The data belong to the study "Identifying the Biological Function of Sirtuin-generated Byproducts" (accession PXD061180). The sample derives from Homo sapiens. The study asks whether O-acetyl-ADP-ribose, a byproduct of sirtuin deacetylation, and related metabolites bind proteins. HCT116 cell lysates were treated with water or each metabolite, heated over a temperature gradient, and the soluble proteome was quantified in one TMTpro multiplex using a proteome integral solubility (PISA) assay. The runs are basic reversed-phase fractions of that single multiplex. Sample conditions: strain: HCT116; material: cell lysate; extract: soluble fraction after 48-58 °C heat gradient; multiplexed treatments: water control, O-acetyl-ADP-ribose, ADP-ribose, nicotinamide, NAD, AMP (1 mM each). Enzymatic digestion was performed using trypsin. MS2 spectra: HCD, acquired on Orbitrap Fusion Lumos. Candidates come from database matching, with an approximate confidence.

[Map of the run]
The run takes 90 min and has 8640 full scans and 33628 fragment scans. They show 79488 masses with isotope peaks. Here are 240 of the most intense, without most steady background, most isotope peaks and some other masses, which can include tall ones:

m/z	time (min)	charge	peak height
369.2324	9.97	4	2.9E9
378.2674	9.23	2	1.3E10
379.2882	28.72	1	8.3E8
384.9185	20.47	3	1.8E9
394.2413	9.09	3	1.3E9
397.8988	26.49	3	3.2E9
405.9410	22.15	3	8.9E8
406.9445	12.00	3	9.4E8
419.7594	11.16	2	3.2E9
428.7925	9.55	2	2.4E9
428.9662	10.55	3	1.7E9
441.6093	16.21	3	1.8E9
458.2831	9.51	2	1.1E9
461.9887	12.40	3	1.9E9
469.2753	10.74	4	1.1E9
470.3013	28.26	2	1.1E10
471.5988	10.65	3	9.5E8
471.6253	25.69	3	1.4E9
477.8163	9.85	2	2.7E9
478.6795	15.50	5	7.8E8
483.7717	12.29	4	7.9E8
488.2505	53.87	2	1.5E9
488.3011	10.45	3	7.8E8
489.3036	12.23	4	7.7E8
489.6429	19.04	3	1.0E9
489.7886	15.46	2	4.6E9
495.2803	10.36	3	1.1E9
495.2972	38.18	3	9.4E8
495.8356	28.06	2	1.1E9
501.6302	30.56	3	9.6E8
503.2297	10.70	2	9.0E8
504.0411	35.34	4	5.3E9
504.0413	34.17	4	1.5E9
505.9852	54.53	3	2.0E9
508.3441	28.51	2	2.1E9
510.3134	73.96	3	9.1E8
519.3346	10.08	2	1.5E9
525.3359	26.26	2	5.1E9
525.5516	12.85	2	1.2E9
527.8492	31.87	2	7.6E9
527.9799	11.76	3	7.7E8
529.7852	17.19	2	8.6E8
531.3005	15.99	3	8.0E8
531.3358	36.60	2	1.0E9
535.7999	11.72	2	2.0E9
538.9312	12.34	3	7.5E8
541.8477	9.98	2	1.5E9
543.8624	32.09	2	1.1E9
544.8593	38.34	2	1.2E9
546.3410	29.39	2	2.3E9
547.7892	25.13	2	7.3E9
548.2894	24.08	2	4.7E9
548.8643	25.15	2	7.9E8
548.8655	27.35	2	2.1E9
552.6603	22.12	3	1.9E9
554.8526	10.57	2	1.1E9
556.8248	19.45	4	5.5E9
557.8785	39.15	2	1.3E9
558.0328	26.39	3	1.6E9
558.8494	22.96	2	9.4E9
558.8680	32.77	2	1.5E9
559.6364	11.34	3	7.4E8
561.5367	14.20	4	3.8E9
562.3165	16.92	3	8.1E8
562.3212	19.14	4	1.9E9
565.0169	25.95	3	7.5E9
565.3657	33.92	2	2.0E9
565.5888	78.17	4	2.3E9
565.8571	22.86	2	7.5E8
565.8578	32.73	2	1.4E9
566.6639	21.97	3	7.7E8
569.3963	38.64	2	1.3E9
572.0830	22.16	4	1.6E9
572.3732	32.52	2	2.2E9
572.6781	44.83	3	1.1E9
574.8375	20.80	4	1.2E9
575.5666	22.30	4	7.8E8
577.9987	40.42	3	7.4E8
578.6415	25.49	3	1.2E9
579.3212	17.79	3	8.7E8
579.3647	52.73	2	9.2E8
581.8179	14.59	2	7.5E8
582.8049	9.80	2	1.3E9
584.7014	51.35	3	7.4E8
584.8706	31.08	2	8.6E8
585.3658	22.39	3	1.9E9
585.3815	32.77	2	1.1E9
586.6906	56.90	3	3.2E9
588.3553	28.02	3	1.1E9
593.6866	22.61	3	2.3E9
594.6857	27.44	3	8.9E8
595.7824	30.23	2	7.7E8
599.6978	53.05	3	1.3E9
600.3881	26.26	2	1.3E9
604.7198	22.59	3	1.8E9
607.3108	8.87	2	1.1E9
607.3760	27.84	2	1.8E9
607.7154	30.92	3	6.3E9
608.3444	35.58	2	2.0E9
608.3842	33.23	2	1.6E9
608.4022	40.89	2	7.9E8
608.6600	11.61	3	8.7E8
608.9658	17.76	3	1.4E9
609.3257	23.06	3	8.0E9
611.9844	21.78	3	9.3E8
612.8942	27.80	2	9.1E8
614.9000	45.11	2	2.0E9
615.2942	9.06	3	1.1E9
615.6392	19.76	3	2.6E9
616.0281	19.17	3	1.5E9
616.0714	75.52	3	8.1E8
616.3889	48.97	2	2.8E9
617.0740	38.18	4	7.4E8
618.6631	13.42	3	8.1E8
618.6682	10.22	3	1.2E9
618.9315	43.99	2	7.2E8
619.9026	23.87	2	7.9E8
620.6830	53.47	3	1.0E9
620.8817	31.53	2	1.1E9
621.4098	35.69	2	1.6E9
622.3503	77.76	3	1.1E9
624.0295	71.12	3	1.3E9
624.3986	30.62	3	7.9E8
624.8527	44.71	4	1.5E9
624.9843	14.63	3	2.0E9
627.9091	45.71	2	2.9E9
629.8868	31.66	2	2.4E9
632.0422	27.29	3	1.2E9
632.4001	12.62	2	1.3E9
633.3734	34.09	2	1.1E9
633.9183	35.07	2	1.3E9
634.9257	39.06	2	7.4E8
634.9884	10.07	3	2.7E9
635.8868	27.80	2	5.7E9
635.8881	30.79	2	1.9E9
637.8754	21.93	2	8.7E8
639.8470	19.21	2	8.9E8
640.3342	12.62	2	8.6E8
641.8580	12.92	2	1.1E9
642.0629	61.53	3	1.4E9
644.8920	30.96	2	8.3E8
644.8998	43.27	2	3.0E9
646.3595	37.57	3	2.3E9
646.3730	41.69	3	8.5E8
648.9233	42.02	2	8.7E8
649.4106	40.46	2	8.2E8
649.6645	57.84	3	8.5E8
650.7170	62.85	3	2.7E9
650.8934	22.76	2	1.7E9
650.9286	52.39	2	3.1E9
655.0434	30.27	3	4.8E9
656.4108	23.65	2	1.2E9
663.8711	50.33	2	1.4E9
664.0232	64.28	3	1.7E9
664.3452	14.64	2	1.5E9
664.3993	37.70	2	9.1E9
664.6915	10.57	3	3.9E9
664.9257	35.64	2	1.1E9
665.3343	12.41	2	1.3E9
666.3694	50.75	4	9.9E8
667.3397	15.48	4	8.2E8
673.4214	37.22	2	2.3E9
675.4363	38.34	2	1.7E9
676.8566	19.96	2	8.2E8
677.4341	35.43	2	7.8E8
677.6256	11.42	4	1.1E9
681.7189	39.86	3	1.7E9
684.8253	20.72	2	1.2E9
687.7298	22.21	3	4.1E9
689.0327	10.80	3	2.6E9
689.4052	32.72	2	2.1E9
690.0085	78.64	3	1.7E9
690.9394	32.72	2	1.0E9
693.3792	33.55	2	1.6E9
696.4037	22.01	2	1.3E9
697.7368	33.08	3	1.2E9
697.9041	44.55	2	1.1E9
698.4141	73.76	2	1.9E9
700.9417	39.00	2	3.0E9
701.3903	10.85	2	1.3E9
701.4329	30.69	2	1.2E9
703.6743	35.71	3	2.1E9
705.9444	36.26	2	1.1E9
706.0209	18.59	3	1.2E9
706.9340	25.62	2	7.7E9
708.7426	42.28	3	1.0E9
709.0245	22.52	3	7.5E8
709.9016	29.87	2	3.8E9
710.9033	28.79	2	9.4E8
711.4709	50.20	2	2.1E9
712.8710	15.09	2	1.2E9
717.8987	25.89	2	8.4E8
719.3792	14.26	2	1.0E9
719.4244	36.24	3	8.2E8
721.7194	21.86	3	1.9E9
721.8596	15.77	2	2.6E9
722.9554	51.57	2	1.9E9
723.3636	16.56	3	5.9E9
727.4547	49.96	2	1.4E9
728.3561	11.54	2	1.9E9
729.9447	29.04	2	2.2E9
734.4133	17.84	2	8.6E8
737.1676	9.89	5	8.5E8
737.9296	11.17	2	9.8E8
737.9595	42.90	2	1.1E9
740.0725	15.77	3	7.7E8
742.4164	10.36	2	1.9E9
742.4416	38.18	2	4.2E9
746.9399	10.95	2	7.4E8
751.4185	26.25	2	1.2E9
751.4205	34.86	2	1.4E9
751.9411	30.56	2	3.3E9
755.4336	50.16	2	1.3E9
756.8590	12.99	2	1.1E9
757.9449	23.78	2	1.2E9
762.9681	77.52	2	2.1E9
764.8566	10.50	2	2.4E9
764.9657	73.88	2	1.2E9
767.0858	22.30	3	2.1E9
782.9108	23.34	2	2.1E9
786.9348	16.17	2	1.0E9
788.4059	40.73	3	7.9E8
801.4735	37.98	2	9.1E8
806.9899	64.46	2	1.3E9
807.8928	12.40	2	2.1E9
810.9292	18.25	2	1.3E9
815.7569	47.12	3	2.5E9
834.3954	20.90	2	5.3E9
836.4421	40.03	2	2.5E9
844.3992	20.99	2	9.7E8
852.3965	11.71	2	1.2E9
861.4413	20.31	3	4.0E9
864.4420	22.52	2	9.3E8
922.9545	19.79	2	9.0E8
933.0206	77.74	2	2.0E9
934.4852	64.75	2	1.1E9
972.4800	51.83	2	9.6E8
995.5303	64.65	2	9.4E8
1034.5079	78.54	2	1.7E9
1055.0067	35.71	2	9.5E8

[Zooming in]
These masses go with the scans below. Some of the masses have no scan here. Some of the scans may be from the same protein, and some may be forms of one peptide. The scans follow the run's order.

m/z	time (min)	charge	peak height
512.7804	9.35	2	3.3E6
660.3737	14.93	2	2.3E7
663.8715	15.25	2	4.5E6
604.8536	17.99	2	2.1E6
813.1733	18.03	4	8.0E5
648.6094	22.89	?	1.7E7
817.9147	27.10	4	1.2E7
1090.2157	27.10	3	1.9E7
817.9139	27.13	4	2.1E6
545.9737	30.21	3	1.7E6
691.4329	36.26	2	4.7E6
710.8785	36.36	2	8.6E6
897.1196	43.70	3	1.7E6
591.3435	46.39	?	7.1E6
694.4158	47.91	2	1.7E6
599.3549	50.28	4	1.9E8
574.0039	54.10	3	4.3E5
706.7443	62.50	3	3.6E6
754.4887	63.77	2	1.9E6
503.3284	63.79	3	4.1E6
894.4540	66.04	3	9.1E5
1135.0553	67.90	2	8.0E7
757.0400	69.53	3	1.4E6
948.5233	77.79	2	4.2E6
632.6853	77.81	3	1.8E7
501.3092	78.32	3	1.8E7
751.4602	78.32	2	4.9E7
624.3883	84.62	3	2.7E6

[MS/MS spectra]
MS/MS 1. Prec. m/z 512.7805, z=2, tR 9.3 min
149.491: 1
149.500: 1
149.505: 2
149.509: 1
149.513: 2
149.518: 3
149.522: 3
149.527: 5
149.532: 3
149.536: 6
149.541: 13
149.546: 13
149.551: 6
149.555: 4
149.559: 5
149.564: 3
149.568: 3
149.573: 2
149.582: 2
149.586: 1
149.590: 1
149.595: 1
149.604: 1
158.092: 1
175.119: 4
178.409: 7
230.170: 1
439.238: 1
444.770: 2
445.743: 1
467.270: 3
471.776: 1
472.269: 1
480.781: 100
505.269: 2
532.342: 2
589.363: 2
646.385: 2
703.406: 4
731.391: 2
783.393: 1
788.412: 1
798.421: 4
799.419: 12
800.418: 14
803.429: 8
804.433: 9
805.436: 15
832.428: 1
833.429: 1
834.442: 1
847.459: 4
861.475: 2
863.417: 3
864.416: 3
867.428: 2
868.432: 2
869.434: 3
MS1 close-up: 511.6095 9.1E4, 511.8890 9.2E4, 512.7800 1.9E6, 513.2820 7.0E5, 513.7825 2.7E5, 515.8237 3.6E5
Ion assignments: 175.119 is y1+ +R, 532.342 is b3+ +[+304.2071]-GGL, 589.363 is b4+ +G, 646.385 is b5+ +G, 703.406 is b6+ +G, 158.092 is y1-NH3+, 832.428 is b7-H2O+, 480.781 is parent-CH4SO++
What it could be:
#1 [+304.2071]-GGLGGGM[+15.9949]R - 0.90
From: Ras GTPase-activating protein-binding protein 1 (G3BP1, Q13283)

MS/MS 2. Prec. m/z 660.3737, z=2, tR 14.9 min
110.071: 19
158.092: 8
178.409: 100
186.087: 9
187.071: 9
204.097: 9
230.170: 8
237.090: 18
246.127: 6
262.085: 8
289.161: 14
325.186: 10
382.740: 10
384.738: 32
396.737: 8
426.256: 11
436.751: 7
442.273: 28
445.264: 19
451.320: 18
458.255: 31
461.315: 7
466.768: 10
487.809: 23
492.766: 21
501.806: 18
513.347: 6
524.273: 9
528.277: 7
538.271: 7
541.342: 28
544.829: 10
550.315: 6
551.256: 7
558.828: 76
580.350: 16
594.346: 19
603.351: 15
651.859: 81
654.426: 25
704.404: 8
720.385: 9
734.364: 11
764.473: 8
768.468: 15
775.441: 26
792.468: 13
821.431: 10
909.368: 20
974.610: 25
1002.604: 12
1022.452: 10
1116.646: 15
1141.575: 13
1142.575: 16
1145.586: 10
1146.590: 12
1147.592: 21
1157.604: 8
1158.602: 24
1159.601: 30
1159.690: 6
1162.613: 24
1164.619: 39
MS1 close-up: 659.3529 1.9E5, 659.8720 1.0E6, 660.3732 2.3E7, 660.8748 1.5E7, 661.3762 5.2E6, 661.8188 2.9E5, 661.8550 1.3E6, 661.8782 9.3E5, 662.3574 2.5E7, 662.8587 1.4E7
Ion assignments: 204.097 is y2+ +AN, 528.277 is y5+ +PIN, 461.315 is b1+ +[+304.2071]-R, 792.468 is b4+ +PYA, 396.737 is b4++, 445.264 is b5++ +P, 1002.604 is b6+ +I, 501.806 is b6++, 1116.646 is b7+ +N, 558.828 is b7++, 594.346 is b8++ +A, 186.087 is y2-H2O+, 187.071 is y2-NH3+, 541.342 is b2-NH3+, 704.404 is b3-NH3+, 775.441 is b4-NH3+, 436.751 is b5-NH3++, 550.315 is b7-NH3++, 764.473 is a4+, 974.610 is a6+, 651.859 is parent-NH3++, 325.186 is internal PIN
What it could be:
#1 [+304.2071]-RPYAPINAN - 0.98
From: Metastasis-associated protein MTA2 (MTA2, O94776)

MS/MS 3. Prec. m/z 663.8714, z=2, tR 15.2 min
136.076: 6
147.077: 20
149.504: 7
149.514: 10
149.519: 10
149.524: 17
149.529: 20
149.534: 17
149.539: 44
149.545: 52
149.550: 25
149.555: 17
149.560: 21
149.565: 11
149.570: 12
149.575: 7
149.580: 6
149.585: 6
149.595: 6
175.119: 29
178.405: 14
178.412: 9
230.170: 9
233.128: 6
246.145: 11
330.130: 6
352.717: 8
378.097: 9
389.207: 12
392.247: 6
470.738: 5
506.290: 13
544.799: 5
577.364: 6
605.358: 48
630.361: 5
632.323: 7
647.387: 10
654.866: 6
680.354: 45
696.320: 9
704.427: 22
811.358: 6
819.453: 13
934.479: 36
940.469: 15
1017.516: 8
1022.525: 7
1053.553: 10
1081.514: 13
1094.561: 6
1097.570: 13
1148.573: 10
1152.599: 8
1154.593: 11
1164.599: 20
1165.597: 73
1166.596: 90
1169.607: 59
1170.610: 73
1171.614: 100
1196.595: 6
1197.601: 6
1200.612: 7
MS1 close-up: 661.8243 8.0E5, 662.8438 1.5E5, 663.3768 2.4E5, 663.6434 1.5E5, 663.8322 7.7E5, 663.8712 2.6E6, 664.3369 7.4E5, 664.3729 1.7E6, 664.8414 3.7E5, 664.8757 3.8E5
Ion assignments: 175.119 is y1+ +R, 647.387 is y5+, 392.247 is b1+ +[+304.2071]-S, 680.354 is b4+ +SSN, 940.469 is b6+ +PY, 1053.553 is b7+ +L, 630.361 is y5-NH3+, 654.866 is parent-H2O++, 136.076 is immonium Y
What it could be:
#1 [+304.2071]-SSSNPYLVR - 0.75
#2 none of these - 0.25
From: Metastasis-associated protein MTA2 (MTA2, O94776), if the peptide is right

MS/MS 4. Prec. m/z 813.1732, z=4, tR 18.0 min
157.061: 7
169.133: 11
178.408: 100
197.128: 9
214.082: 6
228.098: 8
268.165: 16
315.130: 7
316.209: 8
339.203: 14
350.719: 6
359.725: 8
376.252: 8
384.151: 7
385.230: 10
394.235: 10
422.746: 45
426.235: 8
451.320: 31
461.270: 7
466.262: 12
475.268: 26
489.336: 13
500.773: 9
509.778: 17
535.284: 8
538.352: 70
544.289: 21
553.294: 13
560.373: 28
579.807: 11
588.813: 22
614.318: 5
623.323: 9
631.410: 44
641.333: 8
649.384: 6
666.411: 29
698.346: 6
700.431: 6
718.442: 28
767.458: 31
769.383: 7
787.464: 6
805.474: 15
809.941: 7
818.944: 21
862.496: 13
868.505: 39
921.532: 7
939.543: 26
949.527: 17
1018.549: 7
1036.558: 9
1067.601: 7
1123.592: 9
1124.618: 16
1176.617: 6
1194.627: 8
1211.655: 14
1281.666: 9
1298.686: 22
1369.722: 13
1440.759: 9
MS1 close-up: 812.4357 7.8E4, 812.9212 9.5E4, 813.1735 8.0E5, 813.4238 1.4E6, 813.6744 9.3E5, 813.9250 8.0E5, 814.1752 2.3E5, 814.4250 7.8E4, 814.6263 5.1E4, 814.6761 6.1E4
Ion assignments: 451.320 is y1+ +K[+304.2071], 538.352 is y2+ +S, 666.411 is y3+ +Q, 767.458 is y4+ +T, 868.505 is y5+ +T, 939.543 is y6+ +A, 1067.601 is y7+ +Q, 1124.618 is y8+ +G, 1211.655 is y9+ +S, 1298.686 is y10+ +S, 1369.722 is y11+ +A, 1440.759 is y12+ +A, 818.944 is y14++ +PV, 376.252 is b1+ +[+304.2071]-A, 489.336 is b2+ +L, 560.373 is b3+ +A, 631.410 is b4+ +A, 718.442 is b5+ +S, 805.474 is b6+ +S, 862.496 is b7+ +G, 949.527 is b8+ +S, 1036.558 is b9+ +S, 1123.592 is b10+ +S, 1194.627 is b11+ +A, 1281.666 is b12+ +S, 649.384 is y3-NH3+, 921.532 is y6-H2O+, 461.270 is y6-H2O++, 641.333 is y10-NH3++, 809.941 is y14-H2O++, 700.431 is b5-H2O+, 787.464 is b6-H2O+, 1018.549 is b9-H2O+, 1176.617 is b11-H2O+, 169.133 is internal PV-CO, 197.128 is internal PV, 268.165 is internal APV, 339.203 is internal APVA, 426.235 is internal PVAAS
What it could be:
#1 [+304.2071]-ALAASSGSSSASSSSAPVAASSGQATTQSK[+304.2071] - 0.99
From: E3 ubiquitin-protein ligase UBR4 (UBR4, Q5T4S7)

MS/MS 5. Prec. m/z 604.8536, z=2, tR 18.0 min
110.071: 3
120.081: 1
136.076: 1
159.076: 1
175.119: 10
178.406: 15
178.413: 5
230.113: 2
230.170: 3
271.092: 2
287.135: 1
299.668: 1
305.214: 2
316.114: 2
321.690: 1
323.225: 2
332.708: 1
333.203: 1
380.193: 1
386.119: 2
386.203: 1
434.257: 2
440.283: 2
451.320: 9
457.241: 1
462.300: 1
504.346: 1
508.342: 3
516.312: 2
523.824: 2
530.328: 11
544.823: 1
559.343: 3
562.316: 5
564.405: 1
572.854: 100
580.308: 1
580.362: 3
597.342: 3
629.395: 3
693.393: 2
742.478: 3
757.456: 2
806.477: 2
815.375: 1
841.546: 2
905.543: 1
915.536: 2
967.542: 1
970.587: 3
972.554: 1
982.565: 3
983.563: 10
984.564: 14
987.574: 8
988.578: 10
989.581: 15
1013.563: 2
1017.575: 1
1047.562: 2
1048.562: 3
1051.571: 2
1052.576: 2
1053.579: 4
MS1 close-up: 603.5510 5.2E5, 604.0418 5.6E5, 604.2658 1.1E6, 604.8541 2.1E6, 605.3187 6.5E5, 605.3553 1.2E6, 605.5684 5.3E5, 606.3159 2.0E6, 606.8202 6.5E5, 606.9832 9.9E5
Ion assignments: 175.119 is y1+ +R, 516.312 is y4+ +LVE, 629.395 is y5+ +I, 757.456 is y6+ +Q, 580.308 is b2+ +[+304.2071]-M[+15.9949]Q, 693.393 is b3+ +I, 806.477 is b4+ +L, 905.543 is b5+ +V, 287.135 is y2-NH3+, 386.203 is y3-NH3+, 742.478 is b4-CH4SO+, 841.546 is b5-CH4SO+, 970.587 is b6-CH4SO+, 572.854 is parent-CH4SO++, 305.214 is whole tag
What it could be:
#1 [+304.2071]-M[+15.9949]QILVER - 0.90
From: E3 ubiquitin-protein ligase UBR4 (UBR4, Q5T4S7)

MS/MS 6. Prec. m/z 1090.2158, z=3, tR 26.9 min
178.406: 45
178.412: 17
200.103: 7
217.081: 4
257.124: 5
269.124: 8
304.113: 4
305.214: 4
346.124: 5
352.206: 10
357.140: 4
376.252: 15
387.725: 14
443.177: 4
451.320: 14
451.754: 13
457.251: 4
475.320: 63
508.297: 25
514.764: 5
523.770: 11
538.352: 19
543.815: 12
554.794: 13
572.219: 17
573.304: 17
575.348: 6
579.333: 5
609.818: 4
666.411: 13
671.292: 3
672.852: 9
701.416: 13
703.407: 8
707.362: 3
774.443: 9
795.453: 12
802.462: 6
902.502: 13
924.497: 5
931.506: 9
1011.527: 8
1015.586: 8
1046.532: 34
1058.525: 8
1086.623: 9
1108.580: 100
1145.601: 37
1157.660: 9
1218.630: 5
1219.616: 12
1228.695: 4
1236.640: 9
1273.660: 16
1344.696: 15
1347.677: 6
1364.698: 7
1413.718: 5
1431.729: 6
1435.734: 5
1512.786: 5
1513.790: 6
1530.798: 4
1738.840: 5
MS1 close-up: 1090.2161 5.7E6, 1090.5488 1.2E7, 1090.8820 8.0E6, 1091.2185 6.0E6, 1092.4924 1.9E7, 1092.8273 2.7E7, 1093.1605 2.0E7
Ion assignments: 451.320 is y1+ +K[+304.2071], 538.352 is y2+ +S, 666.411 is y3+ +Q, 795.453 is y4+ +E, 924.497 is y5+ +E, 1011.527 is y6+ +S, 1108.580 is y7+ +P, 554.794 is y7++, 1236.640 is y8+ +Q, 1364.698 is y9+ +Q, 1435.734 is y10+ +A, 1738.840 is y13+ +SDT, 376.252 is b1+ +[+304.2071]-A, 475.320 is b2+ +V, 701.416 is b4+ +PE, 802.462 is b5+ +T, 931.506 is b6+ +E, 1046.532 is b7+ +D, 1145.601 is b8+ +V, 1273.660 is b9+ +Q, 1344.696 is b10+ +A, 1431.729 is b11+ +S, 1530.798 is b12+ +V, 1218.630 is y8-H2O+, 1219.616 is y8-NH3+, 609.818 is y8-H2O++, 1347.677 is y9-NH3+, 1413.718 is b11-H2O+, 1512.786 is b12-H2O+, 200.103 is internal QA, 217.081 is internal DT, 257.124 is internal QQ, 304.113 is internal SDT, 346.124 is internal TED, 443.177 is internal PSEE, 572.219 is internal PETED, 671.292 is internal PETEDV, 305.214 is whole tag, 1513.790 is b12-H2O+ M+1
What it could be:
#1 [+304.2071]-AVPETEDVQASVSDTAQQPSEEQSK[+304.2071] - 0.99
From: AN1-type zinc finger protein 6 (ZFAND6, Q6FIF0)

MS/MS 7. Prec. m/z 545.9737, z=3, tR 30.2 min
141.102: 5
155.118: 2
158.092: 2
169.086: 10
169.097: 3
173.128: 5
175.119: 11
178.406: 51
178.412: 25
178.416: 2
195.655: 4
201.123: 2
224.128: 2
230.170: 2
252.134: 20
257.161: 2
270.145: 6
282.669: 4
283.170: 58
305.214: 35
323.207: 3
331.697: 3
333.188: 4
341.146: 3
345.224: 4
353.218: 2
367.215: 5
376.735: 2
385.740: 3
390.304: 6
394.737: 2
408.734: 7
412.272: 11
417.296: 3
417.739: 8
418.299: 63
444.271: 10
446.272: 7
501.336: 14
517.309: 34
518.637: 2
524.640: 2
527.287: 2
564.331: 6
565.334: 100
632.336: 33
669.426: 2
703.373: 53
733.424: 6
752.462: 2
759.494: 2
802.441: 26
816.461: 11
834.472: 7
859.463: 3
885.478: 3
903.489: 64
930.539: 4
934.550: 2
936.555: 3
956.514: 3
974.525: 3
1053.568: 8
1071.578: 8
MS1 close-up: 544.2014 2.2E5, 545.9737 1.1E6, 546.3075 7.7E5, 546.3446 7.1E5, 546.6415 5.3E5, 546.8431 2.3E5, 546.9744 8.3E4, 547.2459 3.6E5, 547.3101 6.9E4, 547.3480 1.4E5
Ion assignments: 175.119 is y1+ +R, 345.224 is y3+ +AV, 446.272 is y4+ +T, 517.309 is y5+ +A, 632.336 is y6+ +D, 703.373 is y7+ +A, 802.441 is y8+ +V, 903.489 is y9+ +T, 974.525 is y10+ +A, 1071.578 is y11+ +P, 418.299 is b1+ +[+304.2071]-I, 565.334 is b2+ +M[+15.9949], 733.424 is b4+ +PA, 834.472 is b5+ +T, 158.092 is y1-NH3+, 257.161 is y2-NH3+, 885.478 is y9-H2O+, 956.514 is y10-H2O+, 1053.568 is y11-H2O+, 527.287 is y11-H2O++, 501.336 is b2-CH4SO+, 669.426 is b4-CH4SO+, 816.461 is b5-H2O+, 390.304 is a1+, 524.640 is parent-CH4SO+++, 141.102 is internal PA-CO, 169.097 is internal PA, 173.128 is internal TV-CO, 201.123 is internal TV, 252.134 is internal PAT-H2O, 270.145 is internal PAT, 305.214 is whole tag
What it could be:
#1 [+304.2071]-IM[+15.9949]PATVADATAVR - 0.99
From: E3 ubiquitin-protein ligase UBR4 (UBR4, Q5T4S7)

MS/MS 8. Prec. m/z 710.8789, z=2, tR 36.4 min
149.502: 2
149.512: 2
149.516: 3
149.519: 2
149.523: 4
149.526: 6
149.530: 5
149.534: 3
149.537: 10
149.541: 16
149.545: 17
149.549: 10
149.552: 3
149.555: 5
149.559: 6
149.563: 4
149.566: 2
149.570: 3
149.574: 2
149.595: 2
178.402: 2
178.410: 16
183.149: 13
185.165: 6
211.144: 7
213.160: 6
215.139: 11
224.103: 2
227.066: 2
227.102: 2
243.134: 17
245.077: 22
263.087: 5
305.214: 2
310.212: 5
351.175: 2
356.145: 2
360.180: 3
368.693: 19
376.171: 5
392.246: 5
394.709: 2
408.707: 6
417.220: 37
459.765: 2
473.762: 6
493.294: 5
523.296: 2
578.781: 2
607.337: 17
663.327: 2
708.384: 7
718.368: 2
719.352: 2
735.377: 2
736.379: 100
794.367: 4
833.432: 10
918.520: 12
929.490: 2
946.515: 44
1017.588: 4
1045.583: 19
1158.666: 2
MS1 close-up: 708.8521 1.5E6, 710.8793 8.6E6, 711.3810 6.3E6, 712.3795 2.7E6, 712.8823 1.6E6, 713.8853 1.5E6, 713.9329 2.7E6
Ion assignments: 263.087 is y2+ +ED, 376.171 is y3+ +L, 392.246 is b1+ +[+304.2071]-S, 493.294 is b2+ +T, 607.337 is b3+ +N, 736.379 is b4+ +E, 833.432 is b5+ +P, 946.515 is b6+ +I, 1045.583 is b7+ +V, 1158.666 is b8+ +L, 245.077 is y2-H2O+, 718.368 is b4-H2O+, 719.352 is b4-NH3+, 929.490 is b6-NH3+, 708.384 is a4+, 918.520 is a6+, 1017.588 is a7+, 183.149 is internal PI-CO, 185.165 is internal IV-CO, 211.144 is internal PI, 213.160 is internal IV, 215.139 is internal LE-CO, 227.102 is internal EP, 243.134 is internal LE, 310.212 is internal PIV, 305.214 is whole tag
What it could be:
#1 [+304.2071]-STNEPIVLED - 0.99
From: Metastasis-associated protein MTA2 (MTA2, O94776)

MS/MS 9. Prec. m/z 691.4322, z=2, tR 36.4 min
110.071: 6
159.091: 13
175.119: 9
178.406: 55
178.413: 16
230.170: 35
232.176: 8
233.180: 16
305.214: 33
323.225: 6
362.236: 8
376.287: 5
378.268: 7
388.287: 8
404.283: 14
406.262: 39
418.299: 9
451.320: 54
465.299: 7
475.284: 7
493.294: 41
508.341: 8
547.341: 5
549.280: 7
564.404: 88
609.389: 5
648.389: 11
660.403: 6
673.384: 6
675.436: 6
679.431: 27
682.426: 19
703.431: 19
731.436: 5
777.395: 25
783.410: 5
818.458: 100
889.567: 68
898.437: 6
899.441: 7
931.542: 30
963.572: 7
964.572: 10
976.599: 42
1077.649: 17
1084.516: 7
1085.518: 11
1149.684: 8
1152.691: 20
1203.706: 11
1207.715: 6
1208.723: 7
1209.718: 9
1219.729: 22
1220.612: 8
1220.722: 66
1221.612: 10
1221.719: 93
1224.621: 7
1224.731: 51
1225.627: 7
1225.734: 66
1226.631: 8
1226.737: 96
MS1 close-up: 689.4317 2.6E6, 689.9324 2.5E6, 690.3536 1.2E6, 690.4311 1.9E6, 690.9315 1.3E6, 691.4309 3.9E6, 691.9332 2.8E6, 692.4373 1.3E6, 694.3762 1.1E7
Ion assignments: 451.320 is y1+ +K[+304.2071], 564.404 is y2+ +L, 679.431 is y3+ +D, 889.567 is y5+ +PL, 976.599 is y6+ +S, 406.262 is b1+ +[+304.2071]-T, 493.294 is b2+ +S, 703.431 is b4+ +PL, 818.458 is b5+ +D, 931.542 is b6+ +L, 475.284 is b2-H2O+, 378.268 is a1+, 465.299 is a2+, 675.436 is a4+, 682.426 is parent-H2O++, 305.214 is whole tag
What it could be:
#1 [+304.2071]-TSPLDLK[+304.2071] - 0.95
From: E3 ubiquitin-protein ligase UBR4 (UBR4, Q5T4S7)

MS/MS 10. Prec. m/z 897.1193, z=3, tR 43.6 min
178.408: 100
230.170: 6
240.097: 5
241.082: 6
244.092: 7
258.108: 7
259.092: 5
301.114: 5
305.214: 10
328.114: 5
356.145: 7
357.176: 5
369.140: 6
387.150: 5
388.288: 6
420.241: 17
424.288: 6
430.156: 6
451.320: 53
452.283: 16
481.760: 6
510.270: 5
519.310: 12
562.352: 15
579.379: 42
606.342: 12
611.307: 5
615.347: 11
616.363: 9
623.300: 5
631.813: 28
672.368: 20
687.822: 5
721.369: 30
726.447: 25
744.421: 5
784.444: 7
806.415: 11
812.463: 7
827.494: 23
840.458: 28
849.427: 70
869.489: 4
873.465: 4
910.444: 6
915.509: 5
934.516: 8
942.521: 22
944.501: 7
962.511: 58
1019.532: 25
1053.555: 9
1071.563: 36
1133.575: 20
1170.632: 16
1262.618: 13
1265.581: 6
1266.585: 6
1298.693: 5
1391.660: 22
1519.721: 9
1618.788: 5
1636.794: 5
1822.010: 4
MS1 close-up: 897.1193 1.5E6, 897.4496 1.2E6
Ion assignments: 451.320 is y1+ +K[+304.2071], 579.379 is y2+ +Q, 726.447 is y3+ +F, 827.494 is y4+ +T, 942.521 is y5+ +D, 1071.563 is y6+ +E, 1170.632 is y7+ +V, 1298.693 is y8+ +Q, 420.241 is b1+ +[+304.2071]-D, 519.310 is b2+ +V, 606.342 is b3+ +S, 721.369 is b4+ +D, 849.427 is b5+ +Q, 962.511 is b6+ +I, 1019.532 is b7+ +G, 1133.575 is b8+ +N, 1262.618 is b9+ +E, 1391.660 is b10+ +E, 1519.721 is b11+ +Q, 1618.788 is b12+ +V, 562.352 is y2-NH3+, 1053.555 is y6-H2O+, 944.501 is b6-H2O+, 934.516 is a6+, 240.097 is internal EQ-H2O, 241.082 is internal EE-H2O, 244.092 is internal DQ, 258.108 is internal EQ, 259.092 is internal EE, 301.114 is internal GNE, 357.176 is internal DQI, 369.140 is internal EEQ-H2O, 387.150 is internal EEQ, 430.156 is internal GNEE, 305.214 is whole tag
What it could be:
#1 [+304.2071]-DVSDQIGNEEQVEDTFQK[+304.2071] - 0.99
From: Midasin (MDN1, Q9NU22)

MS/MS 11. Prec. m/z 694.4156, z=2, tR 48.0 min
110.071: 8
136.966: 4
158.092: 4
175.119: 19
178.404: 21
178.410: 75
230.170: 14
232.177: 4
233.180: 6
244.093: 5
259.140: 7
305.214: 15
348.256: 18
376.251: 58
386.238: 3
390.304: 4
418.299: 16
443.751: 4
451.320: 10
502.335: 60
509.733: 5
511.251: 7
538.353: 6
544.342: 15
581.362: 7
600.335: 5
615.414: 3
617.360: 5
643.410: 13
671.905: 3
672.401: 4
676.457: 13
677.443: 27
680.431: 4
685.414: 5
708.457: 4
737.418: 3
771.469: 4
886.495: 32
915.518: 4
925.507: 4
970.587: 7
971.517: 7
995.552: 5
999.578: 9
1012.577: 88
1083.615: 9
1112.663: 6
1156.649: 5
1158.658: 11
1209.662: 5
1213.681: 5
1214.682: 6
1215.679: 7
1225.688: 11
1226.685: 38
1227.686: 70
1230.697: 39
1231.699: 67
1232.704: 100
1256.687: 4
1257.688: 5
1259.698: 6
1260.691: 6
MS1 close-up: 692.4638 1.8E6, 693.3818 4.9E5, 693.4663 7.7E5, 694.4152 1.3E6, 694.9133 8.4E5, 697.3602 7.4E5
Ion assignments: 175.119 is y1+ +R, 502.335 is y4+ +LLT, 617.360 is y5+ +D, 915.518 is y8+ +AVQ, 1012.577 is y9+ +P, 376.251 is b1+ +[+304.2071]-A, 544.342 is b3+ +PA, 643.410 is b4+ +V, 771.469 is b5+ +Q, 886.495 is b6+ +D, 999.578 is b7+ +L, 1112.663 is b8+ +L, 158.092 is y1-NH3+, 259.140 is y2-NH3+, 600.335 is y5-NH3+, 995.552 is y9-NH3+, 348.256 is a1+, 615.414 is a4+, 685.414 is parent-H2O++, 511.251 is internal PAVQD, 305.214 is whole tag
What it could be:
#1 [+304.2071]-APAVQDLLTR - 0.99
From: Midasin (MDN1, Q9NU22)

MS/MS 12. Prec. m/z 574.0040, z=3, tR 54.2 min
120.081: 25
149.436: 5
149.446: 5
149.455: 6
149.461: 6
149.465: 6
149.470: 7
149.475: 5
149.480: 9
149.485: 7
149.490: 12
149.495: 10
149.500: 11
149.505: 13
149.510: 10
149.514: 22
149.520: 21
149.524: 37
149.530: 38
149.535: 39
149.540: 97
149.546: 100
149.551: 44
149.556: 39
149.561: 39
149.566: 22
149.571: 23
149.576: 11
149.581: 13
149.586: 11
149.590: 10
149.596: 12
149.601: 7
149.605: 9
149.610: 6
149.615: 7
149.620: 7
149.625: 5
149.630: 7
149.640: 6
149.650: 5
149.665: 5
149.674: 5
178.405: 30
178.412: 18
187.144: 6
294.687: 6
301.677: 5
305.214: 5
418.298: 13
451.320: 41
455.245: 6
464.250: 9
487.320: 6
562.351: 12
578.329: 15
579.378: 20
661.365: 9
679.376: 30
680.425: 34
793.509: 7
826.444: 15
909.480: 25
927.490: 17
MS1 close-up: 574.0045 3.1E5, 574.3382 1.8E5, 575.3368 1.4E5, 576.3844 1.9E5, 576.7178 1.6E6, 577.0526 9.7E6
Ion assignments: 451.320 is y1+ +K[+304.2071], 579.378 is y2+ +Q, 680.425 is y3+ +T, 793.509 is y4+ +I, 418.298 is b1+ +[+304.2071]-L, 578.329 is b2+ +C[+57.0215], 679.376 is b3+ +T, 826.444 is b4+ +F, 927.490 is b5+ +T, 562.351 is y2-NH3+, 661.365 is b3-H2O+, 909.480 is b5-H2O+, 120.081 is immonium F, 305.214 is whole tag
What it could be:
#1 [+304.2071]-LC[+57.0215]TFTITQK[+304.2071] - 0.99
From: E3 ubiquitin-protein ligase UBR4 (UBR4, Q5T4S7)

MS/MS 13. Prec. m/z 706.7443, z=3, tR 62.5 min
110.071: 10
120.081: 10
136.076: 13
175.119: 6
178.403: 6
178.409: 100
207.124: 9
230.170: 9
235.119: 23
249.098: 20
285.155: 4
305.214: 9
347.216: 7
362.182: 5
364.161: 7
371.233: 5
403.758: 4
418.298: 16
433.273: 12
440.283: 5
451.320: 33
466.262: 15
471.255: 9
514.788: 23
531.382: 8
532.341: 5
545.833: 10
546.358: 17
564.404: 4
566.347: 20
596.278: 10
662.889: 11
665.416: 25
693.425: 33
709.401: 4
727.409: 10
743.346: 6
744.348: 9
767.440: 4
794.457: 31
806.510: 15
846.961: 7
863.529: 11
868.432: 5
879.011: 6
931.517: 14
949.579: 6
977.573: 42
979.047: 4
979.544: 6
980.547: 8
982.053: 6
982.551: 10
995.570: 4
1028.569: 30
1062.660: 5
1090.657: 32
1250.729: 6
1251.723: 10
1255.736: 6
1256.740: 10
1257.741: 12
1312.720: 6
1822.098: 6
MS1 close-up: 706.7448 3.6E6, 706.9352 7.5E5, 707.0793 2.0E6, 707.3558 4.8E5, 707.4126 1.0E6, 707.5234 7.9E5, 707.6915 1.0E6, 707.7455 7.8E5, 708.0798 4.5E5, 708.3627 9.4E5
Ion assignments: 451.320 is y1+ +K[+304.2071], 566.347 is y2+ +D, 665.416 is y3+ +V, 794.457 is y4+ +E, 931.517 is y5+ +H, 466.262 is y5++, 1028.569 is y6+ +P, 514.788 is y6++, 1312.720 is y9+ +GNL, 433.273 is b1+ +[+304.2071]-Q, 546.358 is b2+ +L, 693.425 is b3+ +F, 806.510 is b4+ +I, 863.529 is b5+ +G, 977.573 is b6+ +N, 1090.657 is b7+ +L, 662.889 is b9++ +PH, 727.409 is b10++ +E, 949.579 is a6+, 1062.660 is a7+, 207.124 is internal PH-CO, 235.119 is internal PH, 285.155 is internal IGN, 364.161 is internal PHE, 110.071 is immonium H, 120.081 is immonium F, 305.214 is whole tag
What it could be:
#1 [+304.2071]-QLFIGNLPHEVDK[+304.2071] - 0.99
From: Ras GTPase-activating protein-binding protein 1 (G3BP1, Q13283)

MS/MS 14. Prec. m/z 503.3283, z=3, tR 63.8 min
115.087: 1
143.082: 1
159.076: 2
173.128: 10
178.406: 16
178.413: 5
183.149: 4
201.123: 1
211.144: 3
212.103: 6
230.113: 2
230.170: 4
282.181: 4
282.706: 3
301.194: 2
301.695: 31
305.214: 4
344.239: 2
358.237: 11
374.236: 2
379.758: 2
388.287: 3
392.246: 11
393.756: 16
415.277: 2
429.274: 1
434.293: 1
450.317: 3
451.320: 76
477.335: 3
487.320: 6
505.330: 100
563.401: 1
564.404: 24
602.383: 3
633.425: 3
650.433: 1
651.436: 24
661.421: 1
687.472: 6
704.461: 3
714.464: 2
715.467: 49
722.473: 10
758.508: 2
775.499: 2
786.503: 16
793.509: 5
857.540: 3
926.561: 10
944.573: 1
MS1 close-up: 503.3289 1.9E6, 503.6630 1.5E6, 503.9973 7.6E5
Ion assignments: 451.320 is y1+ +K[+304.2071], 564.404 is y2+ +L, 282.706 is y2++, 651.436 is y3+ +S, 722.473 is y4+ +A, 793.509 is y5+ +A, 392.246 is b1+ +[+304.2071]-S, 505.330 is b2+ +L, 602.383 is b3+ +P, 715.467 is b4+ +L, 786.503 is b5+ +A, 857.540 is b6+ +A, 944.573 is b7+ +S, 434.293 is y1-NH3+, 633.425 is y3-H2O+, 704.461 is y4-H2O+, 775.499 is y5-H2O+, 487.320 is b2-H2O+, 926.561 is b7-H2O+, 477.335 is a2+, 687.472 is a4+, 758.508 is a5+, 115.087 is internal AA-CO, 143.082 is internal AA, 159.076 is internal AS, 173.128 is internal SL-CO, 183.149 is internal LP-CO, 201.123 is internal SL, 211.144 is internal LP, 212.103 is internal AAS-H2O, 230.113 is internal AAS, 282.181 is internal PLA, 305.214 is whole tag
What it could be:
#1 [+304.2071]-SLPLAASLK[+304.2071] - 0.99
From: E3 ubiquitin-protein ligase UBR4 (UBR4, Q5T4S7)

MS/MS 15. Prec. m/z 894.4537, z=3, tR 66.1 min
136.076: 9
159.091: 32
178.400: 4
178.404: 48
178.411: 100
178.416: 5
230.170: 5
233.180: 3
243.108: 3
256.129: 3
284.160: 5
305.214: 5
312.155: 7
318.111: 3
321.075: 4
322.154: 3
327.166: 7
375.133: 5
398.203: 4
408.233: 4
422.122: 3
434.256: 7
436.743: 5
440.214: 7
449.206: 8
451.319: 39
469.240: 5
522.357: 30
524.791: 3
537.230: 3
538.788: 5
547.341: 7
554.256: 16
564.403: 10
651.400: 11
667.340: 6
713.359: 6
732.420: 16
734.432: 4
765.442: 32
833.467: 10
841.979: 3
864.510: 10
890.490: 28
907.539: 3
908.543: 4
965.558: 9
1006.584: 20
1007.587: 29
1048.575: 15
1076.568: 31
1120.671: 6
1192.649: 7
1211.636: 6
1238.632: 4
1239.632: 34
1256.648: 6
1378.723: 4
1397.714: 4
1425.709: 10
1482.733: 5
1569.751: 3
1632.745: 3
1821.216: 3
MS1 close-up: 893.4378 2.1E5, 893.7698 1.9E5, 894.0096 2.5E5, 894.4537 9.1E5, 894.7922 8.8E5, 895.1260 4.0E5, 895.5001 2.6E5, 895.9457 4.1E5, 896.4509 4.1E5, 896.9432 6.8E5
Ion assignments: 451.319 is y1+ +K[+304.2071], 522.357 is y2+ +A, 651.400 is y3+ +E, 765.442 is y4+ +N, 864.510 is y5+ +V, 965.558 is y6+ +T, 1256.648 is y9+ +GSM[+15.9949], 434.256 is b1+ +[+304.2071]-E, 547.341 is b2+ +L, 732.420 is b4+ +GQ, 833.467 is b5+ +T, 890.490 is b6+ +G, 1076.568 is b7+ +W, 1239.632 is b8+ +Y, 1425.709 is b9+ +W, 1482.733 is b10+ +G, 1569.751 is b11+ +S, 1192.649 is y9-CH4SO+, 1238.632 is y9-H2O+, 1378.723 is y10-CH4SO+, 713.359 is y10-NH3++, 1048.575 is a7+, 1211.636 is a8+, 1397.714 is a9+, 136.076 is immonium Y, 159.091 is immonium W, 305.214 is whole tag
What it could be:
#1 [+304.2071]-ELGQTGWYWGSM[+15.9949]TVNEAK[+304.2071] - 0.99
From: Suppressor of cytokine signaling 2 (SOCS2, O14508)

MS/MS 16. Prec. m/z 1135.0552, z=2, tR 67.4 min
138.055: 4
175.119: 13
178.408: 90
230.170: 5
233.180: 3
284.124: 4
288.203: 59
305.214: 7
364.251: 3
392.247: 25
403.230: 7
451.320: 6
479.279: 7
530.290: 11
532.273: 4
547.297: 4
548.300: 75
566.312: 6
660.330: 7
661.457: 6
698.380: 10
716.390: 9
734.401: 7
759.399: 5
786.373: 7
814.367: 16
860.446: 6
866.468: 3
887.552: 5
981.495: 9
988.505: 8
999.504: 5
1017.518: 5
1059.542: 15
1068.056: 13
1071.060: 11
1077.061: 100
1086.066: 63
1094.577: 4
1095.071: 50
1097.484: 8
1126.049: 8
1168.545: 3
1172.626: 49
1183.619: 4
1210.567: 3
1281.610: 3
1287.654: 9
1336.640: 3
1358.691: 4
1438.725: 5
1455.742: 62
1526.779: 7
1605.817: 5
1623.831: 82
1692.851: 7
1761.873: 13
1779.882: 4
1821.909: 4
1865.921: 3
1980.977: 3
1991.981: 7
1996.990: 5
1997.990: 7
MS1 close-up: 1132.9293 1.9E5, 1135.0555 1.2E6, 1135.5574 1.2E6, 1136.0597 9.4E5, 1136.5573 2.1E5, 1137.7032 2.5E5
Ion assignments: -
What it could be: no confident match

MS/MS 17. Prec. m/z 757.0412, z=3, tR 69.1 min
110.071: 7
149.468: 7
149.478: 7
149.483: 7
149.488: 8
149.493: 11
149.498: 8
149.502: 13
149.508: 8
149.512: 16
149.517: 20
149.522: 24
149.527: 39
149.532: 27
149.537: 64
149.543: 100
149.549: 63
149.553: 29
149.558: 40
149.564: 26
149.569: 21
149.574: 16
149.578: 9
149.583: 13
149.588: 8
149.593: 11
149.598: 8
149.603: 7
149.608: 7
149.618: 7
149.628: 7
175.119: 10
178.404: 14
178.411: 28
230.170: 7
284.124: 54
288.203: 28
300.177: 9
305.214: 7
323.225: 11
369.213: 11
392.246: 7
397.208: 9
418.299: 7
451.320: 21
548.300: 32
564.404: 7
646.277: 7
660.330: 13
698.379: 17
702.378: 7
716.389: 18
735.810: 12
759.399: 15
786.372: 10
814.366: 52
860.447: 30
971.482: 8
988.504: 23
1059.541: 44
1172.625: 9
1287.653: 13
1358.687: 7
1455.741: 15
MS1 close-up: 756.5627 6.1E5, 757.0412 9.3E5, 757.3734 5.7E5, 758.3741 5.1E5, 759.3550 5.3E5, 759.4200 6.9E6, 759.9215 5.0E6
Ion assignments: 175.119 is y1+ +R, 288.203 is y2+ +L, 660.330 is y5+ +QED, 759.399 is y6+ +V, 860.447 is y7+ +T, 988.504 is y8+ +Q, 1059.541 is y9+ +A, 1172.625 is y10+ +I, 1287.653 is y11+ +D, 1358.687 is y12+ +A, 1455.741 is y13+ +P, 392.246 is b1+ +[+304.2071]-S, 646.277 is b3+ +SS[+79.9663], 814.366 is b5+ +PA, 971.482 is y8-NH3+, 548.300 is b3-H3PO4+, 716.389 is b5-H3PO4+, 786.372 is a5+, 284.124 is internal PAD, 397.208 is internal PADI, 305.214 is whole tag
What it could be:
#1 [+304.2071]-SSS[+79.9663]PAPADIAQTVQEDLR - 0.70
#2 [+304.2071]-SS[+79.9663]SPAPADIAQTVQEDLR - 0.30
Same sequence; the site is what is uncertain.
From: Ras GTPase-activating protein-binding protein 1 (G3BP1, Q13283)

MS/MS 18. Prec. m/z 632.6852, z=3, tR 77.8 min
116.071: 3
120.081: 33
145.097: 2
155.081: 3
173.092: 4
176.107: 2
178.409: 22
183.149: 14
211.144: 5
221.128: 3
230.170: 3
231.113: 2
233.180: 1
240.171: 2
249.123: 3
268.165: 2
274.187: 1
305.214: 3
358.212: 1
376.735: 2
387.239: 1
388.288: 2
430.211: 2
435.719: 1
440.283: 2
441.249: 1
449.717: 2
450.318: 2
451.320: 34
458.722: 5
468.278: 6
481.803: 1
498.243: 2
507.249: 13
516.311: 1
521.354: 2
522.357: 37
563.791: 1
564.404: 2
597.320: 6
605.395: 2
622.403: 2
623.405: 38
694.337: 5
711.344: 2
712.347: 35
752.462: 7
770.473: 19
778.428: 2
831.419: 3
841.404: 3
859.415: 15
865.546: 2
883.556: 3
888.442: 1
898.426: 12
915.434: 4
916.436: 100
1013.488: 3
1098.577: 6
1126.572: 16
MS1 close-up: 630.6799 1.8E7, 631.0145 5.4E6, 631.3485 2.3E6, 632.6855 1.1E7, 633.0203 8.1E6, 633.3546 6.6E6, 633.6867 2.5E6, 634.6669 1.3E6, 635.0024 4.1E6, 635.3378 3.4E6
Ion assignments: 451.320 is y1+ +K[+304.2071], 522.357 is y2+ +A, 623.405 is y3+ +T, 770.473 is y4+ +F, 883.556 is y5+ +L, 468.278 is b1+ +[+304.2071]-Y, 597.320 is b2+ +E, 712.347 is b3+ +D, 859.415 is b4+ +F, 916.436 is b5+ +G, 1013.488 is b6+ +P, 1126.572 is b7+ +L, 605.395 is y3-H2O+, 752.462 is y4-H2O+, 376.735 is y4-H2O++, 865.546 is y5-H2O+, 481.803 is y6-H2O++, 694.337 is b3-H2O+, 841.404 is b4-H2O+, 898.426 is b5-H2O+, 440.283 is a1+, 831.419 is a4+, 888.442 is a5+, 1098.577 is a7+, 145.097 is internal TA-CO, 155.081 is internal GP, 173.092 is internal TA, 183.149 is internal PL-CO, 211.144 is internal PL, 221.128 is internal FT-CO, 231.113 is internal FT-H2O, 249.123 is internal FT, 268.165 is internal GPL, 358.212 is internal PLF, 120.081 is immonium F, 305.214 is whole tag
What it could be:
#1 [+304.2071]-YEDFGPLFTAK[+304.2071] - 0.99
From: Plasma alpha-L-fucosidase (FUCA2, Q9BTY2)

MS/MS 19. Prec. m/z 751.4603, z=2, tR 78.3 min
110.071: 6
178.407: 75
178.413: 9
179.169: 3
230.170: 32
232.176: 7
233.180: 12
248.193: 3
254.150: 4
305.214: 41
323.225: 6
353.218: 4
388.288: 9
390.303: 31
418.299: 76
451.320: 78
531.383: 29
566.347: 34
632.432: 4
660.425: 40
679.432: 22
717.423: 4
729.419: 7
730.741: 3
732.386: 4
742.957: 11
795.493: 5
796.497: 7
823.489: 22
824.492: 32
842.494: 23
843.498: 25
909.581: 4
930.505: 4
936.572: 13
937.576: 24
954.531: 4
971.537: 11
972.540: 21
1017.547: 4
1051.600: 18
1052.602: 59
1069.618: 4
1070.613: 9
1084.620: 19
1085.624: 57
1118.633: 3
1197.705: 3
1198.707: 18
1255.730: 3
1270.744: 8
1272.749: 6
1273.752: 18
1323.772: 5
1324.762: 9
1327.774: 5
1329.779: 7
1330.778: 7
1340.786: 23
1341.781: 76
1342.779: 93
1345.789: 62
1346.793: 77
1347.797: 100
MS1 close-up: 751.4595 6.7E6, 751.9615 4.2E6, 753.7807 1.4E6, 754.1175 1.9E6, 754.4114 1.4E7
Ion assignments: 451.320 is y1+ +K[+304.2071], 566.347 is y2+ +D, 679.432 is y3+ +L, 842.494 is y4+ +Y, 971.537 is y5+ +E, 1084.620 is y6+ +L, 418.299 is b1+ +[+304.2071]-I, 531.383 is b2+ +L, 660.425 is b3+ +E, 823.489 is b4+ +Y, 936.572 is b5+ +L, 1051.600 is b6+ +D, 824.492 is y4-H2O+, 390.303 is a1+, 632.432 is a3+, 795.493 is a4+, 305.214 is whole tag
What it could be:
#1 [+304.2071]-ILEYLDK[+304.2071] - 0.99
From: SCY1-like protein 2 (SCYL2, Q6P3W7)

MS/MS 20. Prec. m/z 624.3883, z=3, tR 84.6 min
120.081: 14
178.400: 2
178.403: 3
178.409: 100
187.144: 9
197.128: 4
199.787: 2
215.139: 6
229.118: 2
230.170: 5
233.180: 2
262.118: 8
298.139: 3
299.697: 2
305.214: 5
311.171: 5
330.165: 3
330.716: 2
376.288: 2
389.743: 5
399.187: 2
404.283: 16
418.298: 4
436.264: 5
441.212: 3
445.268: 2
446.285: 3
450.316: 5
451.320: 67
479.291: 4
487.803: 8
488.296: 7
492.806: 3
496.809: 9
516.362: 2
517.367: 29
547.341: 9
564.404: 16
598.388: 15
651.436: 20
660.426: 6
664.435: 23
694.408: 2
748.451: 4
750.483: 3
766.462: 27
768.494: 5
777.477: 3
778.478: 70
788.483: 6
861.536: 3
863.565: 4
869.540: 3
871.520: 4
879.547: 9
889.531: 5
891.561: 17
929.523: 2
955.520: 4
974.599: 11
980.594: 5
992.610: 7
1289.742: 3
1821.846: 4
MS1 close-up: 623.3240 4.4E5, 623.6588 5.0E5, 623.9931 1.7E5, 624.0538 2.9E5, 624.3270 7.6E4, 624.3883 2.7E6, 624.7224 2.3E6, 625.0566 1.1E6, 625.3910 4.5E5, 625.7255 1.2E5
Ion assignments: 451.320 is y1+ +K[+304.2071], 564.404 is y2+ +I, 651.436 is y3+ +S, 766.462 is y4+ +D, 879.547 is y5+ +L, 980.594 is y6+ +T, 547.341 is y7++ +I, 404.283 is b1+ +[+304.2071]-V, 517.367 is b2+ +L, 664.435 is b3+ +F, 778.478 is b4+ +N, 891.561 is b5+ +I, 992.610 is b6+ +T, 748.451 is y4-H2O+, 861.536 is y5-H2O+, 974.599 is b6-H2O+, 1289.742 is b9-H2O+, 376.288 is a1+, 750.483 is a4+, 863.565 is a5+, 187.144 is internal IT-CO, 197.128 is internal IT-H2O, 215.139 is internal IT, 229.118 is internal LD, 262.118 is internal FN, 330.165 is internal TLD, 120.081 is immonium F, 305.214 is whole tag
What it could be:
#1 [+304.2071]-VLFNITLDSIK[+304.2071] - 0.99
From: Chaperone Ric-8A (RIC8A, Q9NPQ8)

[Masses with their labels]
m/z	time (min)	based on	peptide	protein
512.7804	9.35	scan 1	[+304.2071]-GGLGGGM[+15.9949]R	G3BP1
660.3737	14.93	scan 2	[+304.2071]-RPYAPINAN	MTA2
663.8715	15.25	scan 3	[+304.2071]-SSSNPYLVR (uncertain)	MTA2, if the peptide is right
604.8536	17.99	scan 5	[+304.2071]-M[+15.9949]QILVER	UBR4
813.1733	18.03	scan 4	[+304.2071]-ALAASSGSSSASSSSAPVAASSGQATTQSK[+304.2071]	UBR4
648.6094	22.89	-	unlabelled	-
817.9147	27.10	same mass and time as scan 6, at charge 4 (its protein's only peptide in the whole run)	[+304.2071]-AVPETEDVQASVSDTAQQPSEEQSK[+304.2071]	ZFAND6 (rests on one peptide)
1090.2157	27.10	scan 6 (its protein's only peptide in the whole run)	[+304.2071]-AVPETEDVQASVSDTAQQPSEEQSK[+304.2071]	ZFAND6 (rests on one peptide)
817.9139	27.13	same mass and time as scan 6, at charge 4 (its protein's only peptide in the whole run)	[+304.2071]-AVPETEDVQASVSDTAQQPSEEQSK[+304.2071]	ZFAND6 (rests on one peptide)
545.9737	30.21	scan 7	[+304.2071]-IM[+15.9949]PATVADATAVR	UBR4
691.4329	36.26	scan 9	[+304.2071]-TSPLDLK[+304.2071]	UBR4
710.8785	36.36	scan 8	[+304.2071]-STNEPIVLED	MTA2
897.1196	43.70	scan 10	[+304.2071]-DVSDQIGNEEQVEDTFQK[+304.2071]	MDN1
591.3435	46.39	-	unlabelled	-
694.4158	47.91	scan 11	[+304.2071]-APAVQDLLTR	MDN1
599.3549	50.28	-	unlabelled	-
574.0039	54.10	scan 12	[+304.2071]-LC[+57.0215]TFTITQK[+304.2071]	UBR4
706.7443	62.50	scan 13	[+304.2071]-QLFIGNLPHEVDK[+304.2071]	G3BP1
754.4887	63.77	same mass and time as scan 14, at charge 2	[+304.2071]-SLPLAASLK[+304.2071]	UBR4
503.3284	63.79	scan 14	[+304.2071]-SLPLAASLK[+304.2071]	UBR4
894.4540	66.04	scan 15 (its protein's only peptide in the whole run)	[+304.2071]-ELGQTGWYWGSM[+15.9949]TVNEAK[+304.2071]	SOCS2 (rests on one peptide)
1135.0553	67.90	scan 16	unlabelled	-
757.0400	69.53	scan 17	[+304.2071]-SSS[+79.9663]PAPADIAQTVQEDLR (site uncertain)	G3BP1
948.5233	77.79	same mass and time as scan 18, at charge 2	[+304.2071]-YEDFGPLFTAK[+304.2071]	FUCA2
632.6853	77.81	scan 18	[+304.2071]-YEDFGPLFTAK[+304.2071]	FUCA2
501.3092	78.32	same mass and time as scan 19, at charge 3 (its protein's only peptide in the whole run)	[+304.2071]-ILEYLDK[+304.2071]	SCYL2 (rests on one peptide)
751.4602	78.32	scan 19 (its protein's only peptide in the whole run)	[+304.2071]-ILEYLDK[+304.2071]	SCYL2 (rests on one peptide)
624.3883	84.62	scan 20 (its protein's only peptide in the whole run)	[+304.2071]-VLFNITLDSIK[+304.2071]	RIC8A (rests on one peptide)

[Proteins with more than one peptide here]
- Scans 1, 13 and 17: 3 peptides of Ras GTPase-activating protein-binding protein 1 (G3BP1, Q13283). These scans cover residues 230-247, 341-353 and 436-443 of its 466 residues.
- Scans 2 and 8: 2 peptides of Metastasis-associated protein MTA2 (MTA2, O94776). These scans cover residues 481-489 and 659-668 of its 668 residues. Scan 3 may belong here too.
- Scans 4, 5, 7, 9, 12 and 14: 6 peptides of E3 ubiquitin-protein ligase UBR4 (UBR4, Q5T4S7). These scans cover residues 284-296, 1277-1285, 1661-1669, 3335-3364, 4116-4122 and 4631-4637 of its 5183 residues.
- Scans 10 and 11: 2 peptides of Midasin (MDN1, Q9NU22). These scans cover residues 3340-3349 and 4688-4705 of its 5596 residues.